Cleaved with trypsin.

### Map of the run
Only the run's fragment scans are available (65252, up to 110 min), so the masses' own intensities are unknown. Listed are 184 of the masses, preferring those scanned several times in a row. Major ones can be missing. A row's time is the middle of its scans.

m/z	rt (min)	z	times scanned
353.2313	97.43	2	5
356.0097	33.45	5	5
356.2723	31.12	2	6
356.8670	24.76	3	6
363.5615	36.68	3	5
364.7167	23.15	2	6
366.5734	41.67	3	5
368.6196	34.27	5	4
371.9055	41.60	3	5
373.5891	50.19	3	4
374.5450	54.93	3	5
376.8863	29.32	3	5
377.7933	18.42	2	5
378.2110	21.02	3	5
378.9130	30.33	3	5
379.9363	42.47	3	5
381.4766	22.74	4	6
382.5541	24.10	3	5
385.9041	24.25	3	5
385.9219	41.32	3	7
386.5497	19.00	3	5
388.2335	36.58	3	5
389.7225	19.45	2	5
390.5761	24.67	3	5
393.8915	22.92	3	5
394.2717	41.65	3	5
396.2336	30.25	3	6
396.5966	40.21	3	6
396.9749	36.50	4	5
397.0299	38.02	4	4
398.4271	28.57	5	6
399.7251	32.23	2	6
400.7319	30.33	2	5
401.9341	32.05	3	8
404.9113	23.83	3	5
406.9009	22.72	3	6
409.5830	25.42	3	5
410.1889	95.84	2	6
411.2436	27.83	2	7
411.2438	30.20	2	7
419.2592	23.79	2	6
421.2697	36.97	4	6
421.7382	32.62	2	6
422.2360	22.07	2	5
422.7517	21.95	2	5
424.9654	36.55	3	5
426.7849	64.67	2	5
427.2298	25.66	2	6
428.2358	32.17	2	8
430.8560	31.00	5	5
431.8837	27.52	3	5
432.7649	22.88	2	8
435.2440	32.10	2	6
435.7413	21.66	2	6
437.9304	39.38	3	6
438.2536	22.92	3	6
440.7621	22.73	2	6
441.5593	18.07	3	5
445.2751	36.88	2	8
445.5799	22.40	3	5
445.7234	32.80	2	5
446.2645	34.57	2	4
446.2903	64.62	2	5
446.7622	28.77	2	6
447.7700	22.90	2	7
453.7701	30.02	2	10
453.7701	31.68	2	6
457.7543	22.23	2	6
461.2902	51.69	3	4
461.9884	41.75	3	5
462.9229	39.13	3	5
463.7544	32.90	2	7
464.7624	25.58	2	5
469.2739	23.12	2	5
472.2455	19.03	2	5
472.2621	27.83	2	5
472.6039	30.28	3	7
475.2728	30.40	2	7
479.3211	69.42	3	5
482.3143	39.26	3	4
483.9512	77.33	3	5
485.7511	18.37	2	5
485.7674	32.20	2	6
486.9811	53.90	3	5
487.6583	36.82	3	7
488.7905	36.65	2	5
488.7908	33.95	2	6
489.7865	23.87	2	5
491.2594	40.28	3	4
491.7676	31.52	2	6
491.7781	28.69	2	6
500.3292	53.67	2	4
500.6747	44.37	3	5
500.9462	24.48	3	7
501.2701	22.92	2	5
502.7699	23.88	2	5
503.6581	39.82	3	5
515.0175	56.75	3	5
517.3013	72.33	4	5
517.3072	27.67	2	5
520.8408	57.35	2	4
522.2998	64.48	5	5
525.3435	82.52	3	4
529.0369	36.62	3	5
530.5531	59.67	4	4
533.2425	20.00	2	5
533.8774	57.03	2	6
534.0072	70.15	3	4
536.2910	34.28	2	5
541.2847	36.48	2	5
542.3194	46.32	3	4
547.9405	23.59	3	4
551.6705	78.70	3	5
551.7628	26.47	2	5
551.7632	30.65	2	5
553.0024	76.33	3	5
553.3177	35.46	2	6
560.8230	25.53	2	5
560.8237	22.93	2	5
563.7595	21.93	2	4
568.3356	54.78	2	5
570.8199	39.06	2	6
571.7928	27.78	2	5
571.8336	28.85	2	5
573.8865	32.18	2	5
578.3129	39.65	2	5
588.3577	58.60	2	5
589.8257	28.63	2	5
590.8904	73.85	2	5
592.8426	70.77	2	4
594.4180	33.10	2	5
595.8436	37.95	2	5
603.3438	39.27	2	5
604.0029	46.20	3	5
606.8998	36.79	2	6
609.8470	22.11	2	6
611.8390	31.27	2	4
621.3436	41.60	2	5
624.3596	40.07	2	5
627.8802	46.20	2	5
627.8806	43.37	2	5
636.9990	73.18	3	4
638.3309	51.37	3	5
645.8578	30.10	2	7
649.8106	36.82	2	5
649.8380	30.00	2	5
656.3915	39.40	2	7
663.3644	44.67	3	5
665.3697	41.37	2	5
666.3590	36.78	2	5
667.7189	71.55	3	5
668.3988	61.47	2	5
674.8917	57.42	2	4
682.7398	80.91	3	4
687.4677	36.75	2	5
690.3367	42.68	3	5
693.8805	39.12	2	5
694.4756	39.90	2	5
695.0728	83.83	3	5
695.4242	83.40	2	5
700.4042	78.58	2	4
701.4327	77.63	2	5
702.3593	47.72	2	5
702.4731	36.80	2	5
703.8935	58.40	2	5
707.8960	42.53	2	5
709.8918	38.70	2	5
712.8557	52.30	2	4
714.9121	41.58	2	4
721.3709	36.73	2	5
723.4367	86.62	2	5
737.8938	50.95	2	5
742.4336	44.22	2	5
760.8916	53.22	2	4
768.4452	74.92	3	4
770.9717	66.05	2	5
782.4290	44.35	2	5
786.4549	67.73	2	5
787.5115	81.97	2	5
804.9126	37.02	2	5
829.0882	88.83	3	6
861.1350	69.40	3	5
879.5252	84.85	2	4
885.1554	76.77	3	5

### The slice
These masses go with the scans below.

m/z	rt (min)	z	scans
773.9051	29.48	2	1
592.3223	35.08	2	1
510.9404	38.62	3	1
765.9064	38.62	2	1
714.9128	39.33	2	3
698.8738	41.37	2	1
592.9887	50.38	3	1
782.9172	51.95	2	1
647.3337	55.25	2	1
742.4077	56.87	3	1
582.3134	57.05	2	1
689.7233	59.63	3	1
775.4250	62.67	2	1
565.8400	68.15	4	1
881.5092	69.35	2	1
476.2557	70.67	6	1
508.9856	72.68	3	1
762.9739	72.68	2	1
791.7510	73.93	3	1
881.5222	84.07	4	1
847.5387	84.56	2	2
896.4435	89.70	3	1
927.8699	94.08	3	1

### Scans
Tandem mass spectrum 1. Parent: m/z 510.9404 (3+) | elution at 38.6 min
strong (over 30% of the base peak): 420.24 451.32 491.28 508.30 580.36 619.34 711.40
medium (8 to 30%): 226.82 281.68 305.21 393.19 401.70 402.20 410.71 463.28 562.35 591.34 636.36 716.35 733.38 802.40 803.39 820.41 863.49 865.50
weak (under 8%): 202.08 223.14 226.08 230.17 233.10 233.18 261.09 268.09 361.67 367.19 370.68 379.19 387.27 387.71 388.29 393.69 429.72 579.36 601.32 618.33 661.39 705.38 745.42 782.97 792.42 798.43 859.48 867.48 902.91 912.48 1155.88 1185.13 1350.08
Peptide call: [+304.2071]-DAQNSMEK[+304.2071]
Confidence: confident
Could also be: n/a
Assignments: internal-NS = 202.08, internal-ME-CO = 233.10, internal-ME = 261.09, y(2)-H2O++ = 281.68, whole tag = 305.21, b(1) = 420.24, y(1) = 451.32, a(2) = 463.28, b(2) = 491.28, y(2)-H2O = 562.35, y(2) = 580.36, a(3) = 591.34, b(3)-H2O = 601.32, b(3) = 619.34, a(4) = 705.38, y(3) = 711.40, b(4)-NH3 = 716.35, b(4) = 733.38, a(5) = 792.42, y(4) = 798.43, b(5)-H2O = 802.40, b(5) = 820.41, y(5) = 912.48

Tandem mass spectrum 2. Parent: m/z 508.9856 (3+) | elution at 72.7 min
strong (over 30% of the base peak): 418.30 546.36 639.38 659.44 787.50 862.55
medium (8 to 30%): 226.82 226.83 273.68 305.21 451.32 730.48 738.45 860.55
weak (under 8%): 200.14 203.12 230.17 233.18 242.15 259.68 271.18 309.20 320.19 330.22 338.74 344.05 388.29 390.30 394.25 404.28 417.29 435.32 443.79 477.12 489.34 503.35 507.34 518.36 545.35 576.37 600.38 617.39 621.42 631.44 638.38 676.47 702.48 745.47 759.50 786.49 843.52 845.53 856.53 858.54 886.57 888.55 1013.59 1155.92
Peptide call: [+304.2071]-LQLQVMGK[+304.2071]
Confidence: confident
Could also be: n/a
Assignments: internal-QL = 242.15, whole tag = 305.21, y(3)++ = 320.19, a(1) = 390.30, b(1) = 418.30, y(1) = 451.32, a(2) = 518.36, b(2) = 546.36, a(3) = 631.44, y(3) = 639.38, b(3) = 659.44, y(4) = 738.45, a(4) = 759.50, b(4) = 787.50, b(5) = 886.57

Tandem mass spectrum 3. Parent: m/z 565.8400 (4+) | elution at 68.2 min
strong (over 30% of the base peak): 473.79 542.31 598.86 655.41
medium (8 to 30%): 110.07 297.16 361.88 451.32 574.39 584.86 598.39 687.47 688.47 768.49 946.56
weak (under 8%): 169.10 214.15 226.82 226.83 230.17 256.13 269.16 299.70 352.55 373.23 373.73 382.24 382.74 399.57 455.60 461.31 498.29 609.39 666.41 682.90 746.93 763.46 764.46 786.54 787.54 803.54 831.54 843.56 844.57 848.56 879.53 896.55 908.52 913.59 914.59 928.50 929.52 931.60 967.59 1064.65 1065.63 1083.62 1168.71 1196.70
Peptide call: [+304.2071]-RGTVIDHIPAQIGFK[+304.2071]
Confidence: confident
Could also be: n/a
Assignments: imm H = 110.07, internal-PA = 169.10, internal-PAQ = 297.16, y(2)++ = 299.70, b(7)+++ = 361.88, b(8)+++ = 399.57, y(1) = 451.32, b(10)+++ = 455.60, b(6)++ = 473.79, b(11)+++ = 498.29, b(7)++ = 542.31, y(2) = 598.39, b(8)++ = 598.86, y(3) = 655.41, b(10)++ = 682.90, b(11)++ = 746.93, y(4) = 768.49, a(5) = 803.54, b(5) = 831.54, y(5)-NH3 = 879.53, y(5) = 896.55, b(6) = 946.56, y(6) = 967.59, y(7) = 1064.65, b(7) = 1083.62, a(8) = 1168.71, b(8) = 1196.70

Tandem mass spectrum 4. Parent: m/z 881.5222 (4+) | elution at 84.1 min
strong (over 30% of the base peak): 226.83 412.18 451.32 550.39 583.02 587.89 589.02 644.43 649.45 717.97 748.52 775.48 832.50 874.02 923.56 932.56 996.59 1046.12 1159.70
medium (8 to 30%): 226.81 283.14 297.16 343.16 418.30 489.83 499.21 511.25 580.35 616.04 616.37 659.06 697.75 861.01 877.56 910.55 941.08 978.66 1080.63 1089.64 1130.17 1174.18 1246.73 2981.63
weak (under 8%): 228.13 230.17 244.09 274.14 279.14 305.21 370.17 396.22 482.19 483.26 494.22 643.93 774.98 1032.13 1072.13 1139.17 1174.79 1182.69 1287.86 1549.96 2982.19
Peptide call: [+304.2071]-IGK[+304.2071]APVIFDNTVQVSVSPANEVVVK[+304.2071]
Confidence: confident
Could also be: n/a
Assignments: internal-VQ = 228.13, internal-NE = 244.09, internal-SVS = 274.14, internal-PAN = 283.14, whole tag = 305.21, internal-NEV = 343.16, internal-SPAN = 370.17, internal-PANE = 412.18, b(1) = 418.30, y(1) = 451.32, b(4)++ = 489.83, internal-PANEV = 511.25, y(2) = 550.39, y(8)++ = 580.35, b(6)++ = 587.89, b(7)++ = 644.43, y(3) = 649.45, b(8)++ = 717.97, y(4) = 748.52, b(9)++ = 775.48, b(10)++ = 832.50, b(11)-H2O++ = 874.02, y(5) = 877.56, b(12)-H2O++ = 923.56, b(12)++ = 932.56, b(4) = 978.66, b(13)++ = 996.59, b(14)++ = 1046.12, b(15)-H2O++ = 1080.63, b(15)++ = 1089.64, b(16)-H2O++ = 1130.17, b(16)++ = 1139.17, y(8) = 1159.70, b(17)-NH3++ = 1174.18, b(17)++ = 1182.69, y(9) = 1246.73, b(7) = 1287.86, b(9) = 1549.96

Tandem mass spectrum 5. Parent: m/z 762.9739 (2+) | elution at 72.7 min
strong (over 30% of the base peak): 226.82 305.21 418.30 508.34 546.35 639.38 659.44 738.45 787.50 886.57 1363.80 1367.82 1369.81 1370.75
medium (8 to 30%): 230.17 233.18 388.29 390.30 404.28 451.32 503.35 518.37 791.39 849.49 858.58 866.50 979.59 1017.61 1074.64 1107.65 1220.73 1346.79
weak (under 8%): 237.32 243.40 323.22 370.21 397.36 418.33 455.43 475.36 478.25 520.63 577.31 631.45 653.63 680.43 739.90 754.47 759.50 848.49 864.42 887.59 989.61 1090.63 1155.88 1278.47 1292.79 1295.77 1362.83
The same neutral mass as scan 2, in a different charge state and at about the same time. The peaks in common include scan 2's b(1), b(2), b(3), b(4), b(5), y(1), y(3) and y(4).
Peptide call: [+304.2071]-LQLQVMGK[+304.2071]
Confidence: confident
Could also be: n/a
Assignments: whole tag = 305.21, internal-QLQ = 370.21, a(1) = 390.30, b(1) = 418.30, y(1) = 451.32, y(2) = 508.34, a(2) = 518.37, b(2) = 546.35, a(3) = 631.45, y(3) = 639.38, b(3) = 659.44, y(4) = 738.45, parent-NH3++ = 754.47, a(4) = 759.50, b(4) = 787.50, y(5)-NH3 = 849.49, a(5) = 858.58, y(5) = 866.50, b(5) = 886.57, y(6) = 979.59, a(6) = 989.61, b(6) = 1017.61, b(7) = 1074.64, y(7)-NH3 = 1090.63, y(7) = 1107.65

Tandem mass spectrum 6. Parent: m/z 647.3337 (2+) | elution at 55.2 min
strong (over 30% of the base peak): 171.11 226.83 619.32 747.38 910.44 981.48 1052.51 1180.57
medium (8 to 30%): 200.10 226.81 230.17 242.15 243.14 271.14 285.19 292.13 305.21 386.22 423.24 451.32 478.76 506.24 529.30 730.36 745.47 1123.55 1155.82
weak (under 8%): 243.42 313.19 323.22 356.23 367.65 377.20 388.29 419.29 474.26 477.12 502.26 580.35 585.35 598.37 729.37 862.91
Peptide call: IGAAAYQLEAMR
Confidence: confident
Could also be: n/a
Assignments: b(2) = 171.11, internal-GAA = 200.10, b(3) = 242.15, internal-GAAA = 271.14, a(4) = 285.19, internal-YQ = 292.13, b(4) = 313.19, y(3) = 377.20, y(4) = 506.24, y(5) = 619.32, y(6)-H2O = 729.37, y(6)-NH3 = 730.36, y(6) = 747.38, y(7) = 910.44, y(8) = 981.48, y(9) = 1052.51, y(10) = 1123.55, y(11) = 1180.57

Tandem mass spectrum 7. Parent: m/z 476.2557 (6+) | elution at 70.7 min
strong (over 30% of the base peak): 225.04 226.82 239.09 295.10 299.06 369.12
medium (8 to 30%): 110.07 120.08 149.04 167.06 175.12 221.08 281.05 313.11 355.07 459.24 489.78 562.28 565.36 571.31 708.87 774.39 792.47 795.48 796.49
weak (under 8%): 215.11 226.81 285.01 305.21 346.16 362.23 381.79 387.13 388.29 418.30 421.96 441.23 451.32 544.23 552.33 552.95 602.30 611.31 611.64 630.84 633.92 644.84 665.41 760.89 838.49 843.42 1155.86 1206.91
Peptide call: none found

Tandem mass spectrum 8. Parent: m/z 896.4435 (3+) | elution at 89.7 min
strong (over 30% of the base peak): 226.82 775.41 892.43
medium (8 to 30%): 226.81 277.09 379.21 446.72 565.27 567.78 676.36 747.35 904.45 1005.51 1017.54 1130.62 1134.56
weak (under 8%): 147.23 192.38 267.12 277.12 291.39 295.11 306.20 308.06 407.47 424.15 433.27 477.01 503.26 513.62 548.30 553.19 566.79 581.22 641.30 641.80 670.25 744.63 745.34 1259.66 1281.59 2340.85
Peptide call: [+304.2071]-QDQTDIEM[+15.9949]FELLEPIADGFR
Confidence: confident
Could also be: n/a
Assignments: internal-M[+15.9949]F-CO = 267.12, internal-EM[+15.9949] = 277.09, internal-FE = 277.12, internal-M[+15.9949]F = 295.11, y(3) = 379.21, internal-EM[+15.9949]F = 424.15, b(1) = 433.27, b(2) = 548.30, internal-EM[+15.9949]FE = 553.19, y(5) = 565.27, b(3) = 676.36, y(7) = 775.41, b(5) = 892.43, y(8) = 904.45, b(6) = 1005.51, y(9) = 1017.54, y(10) = 1130.62, b(7) = 1134.56, y(11) = 1259.66, b(8) = 1281.59

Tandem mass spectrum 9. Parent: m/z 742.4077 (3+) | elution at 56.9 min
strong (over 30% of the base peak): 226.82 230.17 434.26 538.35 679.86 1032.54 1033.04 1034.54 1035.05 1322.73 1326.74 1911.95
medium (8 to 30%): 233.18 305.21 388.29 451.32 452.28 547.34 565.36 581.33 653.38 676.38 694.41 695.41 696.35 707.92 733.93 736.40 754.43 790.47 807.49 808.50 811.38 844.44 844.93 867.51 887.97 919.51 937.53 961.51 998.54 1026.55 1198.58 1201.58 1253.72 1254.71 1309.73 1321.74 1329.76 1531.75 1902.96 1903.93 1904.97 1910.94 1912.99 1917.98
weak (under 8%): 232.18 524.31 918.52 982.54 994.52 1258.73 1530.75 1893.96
Peptide call: [+304.2071]-FEDDK[+304.2071]DITDSK[+304.2071]
Confidence: confident
Could also be: n/a
Assignments: whole tag = 305.21, y(5)++ = 434.26, y(1) = 451.32, b(1) = 452.28, y(2) = 538.35, b(2) = 581.33, y(3) = 653.38, b(6)++ = 679.86, b(3) = 696.35, y(7)++ = 707.92, b(7)++ = 736.40, y(4) = 754.43, b(4) = 811.38, b(9)++ = 844.44, b(9)++ isotope = 844.93, y(5) = 867.51, y(6) = 982.54

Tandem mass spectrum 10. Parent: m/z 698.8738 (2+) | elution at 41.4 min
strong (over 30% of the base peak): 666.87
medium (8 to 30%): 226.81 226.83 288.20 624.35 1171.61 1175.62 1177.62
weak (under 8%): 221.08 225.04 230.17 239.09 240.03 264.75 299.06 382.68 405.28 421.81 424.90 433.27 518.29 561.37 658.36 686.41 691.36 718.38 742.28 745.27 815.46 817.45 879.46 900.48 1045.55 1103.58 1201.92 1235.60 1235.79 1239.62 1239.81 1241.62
Peptide call: [+304.2071]-QM[+15.9949]VAETELR
Confidence: probable
Could also be: n/a
Assignments: y(2) = 288.20, a(1) = 405.28, b(1) = 433.27, y(4) = 518.29, parent-CH4SO++ = 666.87, b(4)-CH4SO = 686.41, y(6) = 718.38, b(5)-CH4SO = 815.46, y(7) = 817.45, b(5) = 879.46, y(8)-CH4SO = 900.48, b(7)-CH4SO = 1045.55

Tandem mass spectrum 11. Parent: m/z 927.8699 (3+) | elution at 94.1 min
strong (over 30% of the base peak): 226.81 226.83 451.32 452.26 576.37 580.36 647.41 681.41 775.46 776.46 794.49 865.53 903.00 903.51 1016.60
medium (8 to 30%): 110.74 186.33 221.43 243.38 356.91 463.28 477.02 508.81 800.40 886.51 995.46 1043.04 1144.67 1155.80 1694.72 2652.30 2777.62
Peptide call: [+304.2071]-GTIAQQLQN[+0.9840]GFLNLLALTEK[+304.2071]
Confidence: likely
Could also be: [+304.2071]-GTIAQQLQNGFLN[+0.9840]LLALTEK[+304.2071] [unlikely]
Assignments for the leading candidate: y(1) = 451.32, b(2) = 463.28, b(3) = 576.37, y(2) = 580.36, b(4) = 647.41, y(3) = 681.41, b(5) = 775.46, y(4) = 794.49, y(5) = 865.53, b(6) = 903.51, b(7) = 1016.60, b(8) = 1144.67

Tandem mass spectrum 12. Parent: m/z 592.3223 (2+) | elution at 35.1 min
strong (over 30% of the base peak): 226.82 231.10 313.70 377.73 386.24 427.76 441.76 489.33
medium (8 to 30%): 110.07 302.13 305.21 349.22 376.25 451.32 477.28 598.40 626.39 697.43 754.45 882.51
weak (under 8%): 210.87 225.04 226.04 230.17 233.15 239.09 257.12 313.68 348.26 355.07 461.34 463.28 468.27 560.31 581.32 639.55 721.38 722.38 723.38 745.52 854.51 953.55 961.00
Peptide call: [+304.2071]-AIHAGQAPD
Confidence: confident
Could also be: n/a
Assignments: imm H = 110.07, y(2) = 231.10, internal-AGQ = 257.12, y(3) = 302.13, whole tag = 305.21, a(1) = 348.26, b(4)++ = 349.22, b(1) = 376.25, b(5)++ = 377.73, b(6)++ = 441.76, a(2) = 461.34, b(7)-H2O++ = 468.27, b(7)++ = 477.28, b(2) = 489.33, a(3) = 598.40, b(3) = 626.39, b(4) = 697.43, b(5) = 754.45, a(6) = 854.51, b(6) = 882.51, b(7) = 953.55

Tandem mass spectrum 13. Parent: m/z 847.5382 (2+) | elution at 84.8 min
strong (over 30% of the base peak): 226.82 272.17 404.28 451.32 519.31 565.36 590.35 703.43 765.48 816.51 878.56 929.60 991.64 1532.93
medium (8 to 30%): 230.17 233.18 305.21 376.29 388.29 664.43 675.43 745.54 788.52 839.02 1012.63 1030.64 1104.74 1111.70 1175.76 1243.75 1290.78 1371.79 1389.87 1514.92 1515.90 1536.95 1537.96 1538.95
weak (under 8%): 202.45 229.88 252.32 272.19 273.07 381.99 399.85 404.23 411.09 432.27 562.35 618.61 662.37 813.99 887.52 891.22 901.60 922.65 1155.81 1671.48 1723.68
Peptide call: [+304.2071]-VDALLLTVNK[+304.2071]
Confidence: confident
Could also be: n/a
Assignments: whole tag = 305.21, a(1) = 376.29, b(1) = 404.28, y(1) = 451.32, b(2) = 519.31, a(3) = 562.35, y(2) = 565.36, b(3) = 590.35, y(3) = 664.43, a(4) = 675.43, b(4) = 703.43, y(4) = 765.48, a(5) = 788.52, b(5) = 816.51, parent-NH3++ = 839.02, y(5) = 878.56, a(6) = 901.60, b(6) = 929.60, y(6) = 991.64, b(7)-H2O = 1012.63, b(7) = 1030.64, y(7) = 1104.74, b(8)-H2O = 1111.70, y(8) = 1175.76, b(9) = 1243.75, y(9) = 1290.78

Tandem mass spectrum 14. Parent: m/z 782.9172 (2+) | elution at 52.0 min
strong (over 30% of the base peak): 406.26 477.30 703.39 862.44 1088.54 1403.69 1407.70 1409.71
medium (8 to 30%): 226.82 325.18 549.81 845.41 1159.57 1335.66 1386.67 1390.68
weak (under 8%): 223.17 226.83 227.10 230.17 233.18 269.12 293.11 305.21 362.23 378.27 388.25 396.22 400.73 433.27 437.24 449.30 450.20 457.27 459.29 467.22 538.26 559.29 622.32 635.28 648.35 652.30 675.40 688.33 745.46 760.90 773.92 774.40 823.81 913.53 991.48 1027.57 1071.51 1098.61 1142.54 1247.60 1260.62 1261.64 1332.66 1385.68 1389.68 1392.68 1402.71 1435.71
Peptide call: [+304.2071]-TAPEPLNAYER
Confidence: confident
Could also be: n/a
Assignments: internal-PE = 227.10, internal-YE = 293.11, whole tag = 305.21, internal-PLN = 325.18, a(1) = 378.27, internal-PLNA = 396.22, b(1) = 406.26, internal-PEPL = 437.24, a(2) = 449.30, y(3)-NH3 = 450.20, b(2)-H2O = 459.29, y(3) = 467.22, b(2) = 477.30, y(4) = 538.26, internal-PLNAY = 559.29, internal-PEPLNA = 622.32, y(5)-NH3 = 635.28, y(5) = 652.30, a(4) = 675.40, internal-PLNAYE = 688.33, b(4) = 703.39, parent-H2O++ = 773.92, parent-NH3++ = 774.40, y(7)-NH3 = 845.41, y(7) = 862.44, b(6) = 913.53, y(8) = 991.48, b(7) = 1027.57, y(9)-NH3 = 1071.51, y(9) = 1088.54, b(8) = 1098.61, y(10)-NH3 = 1142.54, y(10) = 1159.57

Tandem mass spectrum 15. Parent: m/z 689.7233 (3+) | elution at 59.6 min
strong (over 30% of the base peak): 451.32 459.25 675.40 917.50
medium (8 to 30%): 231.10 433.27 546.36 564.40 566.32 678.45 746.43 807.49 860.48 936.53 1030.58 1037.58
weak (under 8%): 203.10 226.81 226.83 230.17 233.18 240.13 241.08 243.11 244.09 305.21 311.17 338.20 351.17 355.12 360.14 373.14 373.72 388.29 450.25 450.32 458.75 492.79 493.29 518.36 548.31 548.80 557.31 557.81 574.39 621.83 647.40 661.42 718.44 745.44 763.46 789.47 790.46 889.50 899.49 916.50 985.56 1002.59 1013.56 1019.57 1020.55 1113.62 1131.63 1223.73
Peptide call: [+304.2071]-QIEANGITEENIK[+304.2071]
Confidence: confident
Could also be: n/a
Assignments: internal-TE-CO = 203.10, internal-TE = 231.10, internal-ANG = 243.11, internal-EN = 244.09, whole tag = 305.21, internal-EEN-H2O = 355.12, internal-TEE = 360.14, internal-EEN = 373.14, b(1) = 433.27, y(1) = 451.32, a(2) = 518.36, b(2) = 546.36, y(2) = 564.40, a(3) = 647.40, y(3)-NH3 = 661.42, b(3) = 675.40, y(3) = 678.45, a(4) = 718.44, b(4) = 746.43, y(4)-H2O = 789.47, y(4)-NH3 = 790.46, y(4) = 807.49, b(5) = 860.48, a(6) = 889.50, b(6)-H2O = 899.49, b(6) = 917.50, y(5) = 936.53, a(7) = 1002.59, b(7)-NH3 = 1013.56, y(6)-H2O = 1019.57, y(6)-NH3 = 1020.55, b(7) = 1030.58, y(6) = 1037.58, b(8)-H2O = 1113.62, b(8) = 1131.63

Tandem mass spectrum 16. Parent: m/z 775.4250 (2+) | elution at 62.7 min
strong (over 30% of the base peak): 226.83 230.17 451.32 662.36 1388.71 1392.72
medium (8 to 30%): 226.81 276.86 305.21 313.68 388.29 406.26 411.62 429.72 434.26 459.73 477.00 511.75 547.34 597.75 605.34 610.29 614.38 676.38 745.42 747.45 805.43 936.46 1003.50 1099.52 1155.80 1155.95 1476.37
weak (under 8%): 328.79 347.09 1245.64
Peptide call: [+304.2071]-ELEEMYK[+304.2071]
Confidence: confident
Could also be: n/a
Assignments: whole tag = 305.21, a(1) = 406.26, b(1) = 434.26, y(1) = 451.32, b(2) = 547.34, y(2) = 614.38, b(3) = 676.38, y(3) = 745.42, b(4) = 805.43, b(5) = 936.46, y(5) = 1003.50, b(6) = 1099.52

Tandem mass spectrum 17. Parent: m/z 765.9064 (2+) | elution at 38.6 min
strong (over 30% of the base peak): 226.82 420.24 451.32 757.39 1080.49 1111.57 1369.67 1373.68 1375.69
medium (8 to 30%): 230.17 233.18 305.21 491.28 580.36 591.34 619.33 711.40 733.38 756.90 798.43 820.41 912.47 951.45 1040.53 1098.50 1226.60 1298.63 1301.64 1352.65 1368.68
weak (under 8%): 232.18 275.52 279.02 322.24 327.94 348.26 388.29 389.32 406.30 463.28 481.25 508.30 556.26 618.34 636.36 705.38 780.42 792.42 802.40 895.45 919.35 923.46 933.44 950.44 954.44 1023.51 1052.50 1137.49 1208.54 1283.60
Same neutral mass as scan 1, in a different charge state and at about the same time. Shared peaks include that scan's b(3), b(4), b(5), y(1), y(2), y(3), y(4) and y(5).
Peptide call: [+304.2071]-DAQNSMEK[+304.2071]
Confidence: confident
Could also be: n/a
Assignments: whole tag = 305.21, b(1) = 420.24, y(1) = 451.32, a(2) = 463.28, b(2) = 491.28, y(2) = 580.36, a(3) = 591.34, b(3) = 619.33, a(4) = 705.38, y(3) = 711.40, b(4) = 733.38, parent-H2O++ = 756.90, parent-NH3++ = 757.39, y(4)-H2O = 780.42, a(5) = 792.42, y(4) = 798.43, b(5)-H2O = 802.40, b(5) = 820.41, y(5)-NH3 = 895.45, y(5) = 912.47, a(6) = 923.46, b(6)-H2O = 933.44, b(6) = 951.45, y(6)-NH3 = 1023.51, y(6) = 1040.53, a(7) = 1052.50, b(7) = 1080.49, y(7) = 1111.57

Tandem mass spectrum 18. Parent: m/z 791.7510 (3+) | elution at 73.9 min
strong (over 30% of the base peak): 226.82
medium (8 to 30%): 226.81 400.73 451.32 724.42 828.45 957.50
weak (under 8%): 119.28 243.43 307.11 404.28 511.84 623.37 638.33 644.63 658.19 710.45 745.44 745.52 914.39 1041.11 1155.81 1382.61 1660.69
Peptide call: unknown

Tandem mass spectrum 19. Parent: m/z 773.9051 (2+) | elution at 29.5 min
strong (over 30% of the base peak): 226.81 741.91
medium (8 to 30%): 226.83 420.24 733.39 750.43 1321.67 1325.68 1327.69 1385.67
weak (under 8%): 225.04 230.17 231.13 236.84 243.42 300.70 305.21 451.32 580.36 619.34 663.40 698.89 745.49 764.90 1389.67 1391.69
Relative to scan 1, this peptide measures about 16.00 Da heavier. The peaks in common include scan 1's b(1), b(3), y(1) and y(2).
Peptide call: [+304.2071]-DAQNSM[+15.9949]EK[+304.2071]
Confidence: confident
Could also be: n/a
Assignments: whole tag = 305.21, b(1) = 420.24, y(1) = 451.32, y(2) = 580.36, b(3) = 619.34, y(3)-CH4SO = 663.40, parent-CH4SO++ = 741.91, y(4)-CH4SO = 750.43, parent-H2O++ = 764.90

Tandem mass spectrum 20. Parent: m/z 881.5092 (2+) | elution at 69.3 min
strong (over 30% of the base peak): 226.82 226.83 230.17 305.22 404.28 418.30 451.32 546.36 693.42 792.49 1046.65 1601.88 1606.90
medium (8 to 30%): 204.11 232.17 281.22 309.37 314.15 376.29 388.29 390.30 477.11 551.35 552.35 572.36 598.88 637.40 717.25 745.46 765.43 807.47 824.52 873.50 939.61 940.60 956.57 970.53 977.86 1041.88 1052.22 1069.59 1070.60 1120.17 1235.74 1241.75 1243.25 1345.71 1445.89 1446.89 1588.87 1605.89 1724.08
Peptide call: [+304.2071]-LQFVYNGGQK[+304.2071]
Confidence: confident
Could also be: n/a
Assignments: whole tag = 305.22, a(1) = 390.30, b(1) = 418.30, y(1) = 451.32, b(2) = 546.36, b(3) = 693.42, b(4) = 792.49, y(5) = 807.47, y(6) = 970.53, b(6) = 1069.59, b(6) isotope = 1070.60

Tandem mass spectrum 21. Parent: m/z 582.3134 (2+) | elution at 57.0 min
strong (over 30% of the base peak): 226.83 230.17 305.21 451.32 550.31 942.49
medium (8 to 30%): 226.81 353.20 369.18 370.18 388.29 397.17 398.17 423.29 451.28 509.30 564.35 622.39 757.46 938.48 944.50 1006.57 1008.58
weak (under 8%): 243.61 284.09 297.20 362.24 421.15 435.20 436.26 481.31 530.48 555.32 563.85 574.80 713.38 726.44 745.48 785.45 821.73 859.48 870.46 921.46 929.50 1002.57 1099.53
Peptide call: [+304.2071]-GFLYM[+15.9949]GR
Confidence: probable
Could also be: n/a
Assignments: whole tag = 305.21, b(1) = 362.24, a(2) = 481.31, b(2) = 509.30, parent-CH4SO++ = 550.31, b(3) = 622.39, a(4) = 757.46, b(4) = 785.45

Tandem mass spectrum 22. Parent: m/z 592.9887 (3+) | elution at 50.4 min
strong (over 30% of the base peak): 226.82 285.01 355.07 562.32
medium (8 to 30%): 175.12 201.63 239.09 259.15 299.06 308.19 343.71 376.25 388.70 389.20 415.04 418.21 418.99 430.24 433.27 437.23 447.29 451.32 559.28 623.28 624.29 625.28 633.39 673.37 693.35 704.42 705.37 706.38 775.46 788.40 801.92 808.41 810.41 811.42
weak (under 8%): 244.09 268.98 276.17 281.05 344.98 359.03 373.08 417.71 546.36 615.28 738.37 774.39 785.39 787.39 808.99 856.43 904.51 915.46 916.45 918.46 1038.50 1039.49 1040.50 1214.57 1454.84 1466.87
Peptide call: [+304.2071]-QLSAAEAGLDDARR
Confidence: confident
Could also be: n/a
Assignments: y(1) = 175.12, y(3)++ = 201.63, y(4)++ = 259.15, b(1) = 433.27, y(8)++ = 437.23, b(2) = 546.36, y(5)-NH3 = 615.28, b(3) = 633.39, b(4) = 704.42, b(5) = 775.46, y(7)-NH3 = 785.39, b(13)++ = 801.92, y(8)-NH3 = 856.43, b(6) = 904.51, y(12)-NH3 = 1214.57

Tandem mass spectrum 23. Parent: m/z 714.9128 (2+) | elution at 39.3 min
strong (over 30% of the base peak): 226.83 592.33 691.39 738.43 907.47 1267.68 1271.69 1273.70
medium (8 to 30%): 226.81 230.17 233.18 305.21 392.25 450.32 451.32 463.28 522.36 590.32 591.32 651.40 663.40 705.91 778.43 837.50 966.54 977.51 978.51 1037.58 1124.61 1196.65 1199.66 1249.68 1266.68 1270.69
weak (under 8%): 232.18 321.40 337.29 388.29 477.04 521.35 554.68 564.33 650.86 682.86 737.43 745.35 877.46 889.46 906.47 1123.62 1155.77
Peptide call: [+304.2071]-SAEVSEAK[+304.2071]
Confidence: confident
Could also be: n/a
Assignments: whole tag = 305.21, b(1) = 392.25, y(1) = 451.32, b(2) = 463.28, y(2) = 522.36, a(3) = 564.33, b(3) = 592.33, y(3) = 651.40, a(4) = 663.40, b(4) = 691.39, parent-H2O++ = 705.91, y(4) = 738.43, b(5) = 778.43, y(5) = 837.50, b(6)-H2O = 889.46, b(6) = 907.47, y(6) = 966.54, b(7) = 978.51, y(7) = 1037.58

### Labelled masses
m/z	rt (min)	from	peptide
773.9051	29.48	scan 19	[+304.2071]-DAQNSM[+15.9949]EK[+304.2071]
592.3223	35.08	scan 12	[+304.2071]-AIHAGQAPD
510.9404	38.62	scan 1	[+304.2071]-DAQNSMEK[+304.2071]
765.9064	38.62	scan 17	[+304.2071]-DAQNSMEK[+304.2071]
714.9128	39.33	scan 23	[+304.2071]-SAEVSEAK[+304.2071]
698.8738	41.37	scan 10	[+304.2071]-QM[+15.9949]VAETELR
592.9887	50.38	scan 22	[+304.2071]-QLSAAEAGLDDARR
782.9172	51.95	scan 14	[+304.2071]-TAPEPLNAYER
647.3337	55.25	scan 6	IGAAAYQLEAMR
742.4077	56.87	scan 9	[+304.2071]-FEDDK[+304.2071]DITDSK[+304.2071]
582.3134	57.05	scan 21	[+304.2071]-GFLYM[+15.9949]GR
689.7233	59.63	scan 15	[+304.2071]-QIEANGITEENIK[+304.2071]
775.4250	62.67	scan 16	[+304.2071]-ELEEMYK[+304.2071]
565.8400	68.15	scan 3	[+304.2071]-RGTVIDHIPAQIGFK[+304.2071]
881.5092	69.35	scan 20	[+304.2071]-LQFVYNGGQK[+304.2071]
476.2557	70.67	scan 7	not assigned
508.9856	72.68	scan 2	[+304.2071]-LQLQVMGK[+304.2071]
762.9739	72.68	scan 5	[+304.2071]-LQLQVMGK[+304.2071]
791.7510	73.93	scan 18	not assigned
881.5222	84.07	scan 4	[+304.2071]-IGK[+304.2071]APVIFDNTVQVSVSPANEVVVK[+304.2071]
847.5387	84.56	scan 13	[+304.2071]-VDALLLTVNK[+304.2071]
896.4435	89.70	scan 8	[+304.2071]-QDQTDIEM[+15.9949]FELLEPIADGFR
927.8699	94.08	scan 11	[+304.2071]-GTIAQQLQN[+0.9840]GFLNLLALTEK[+304.2071] (uncertain)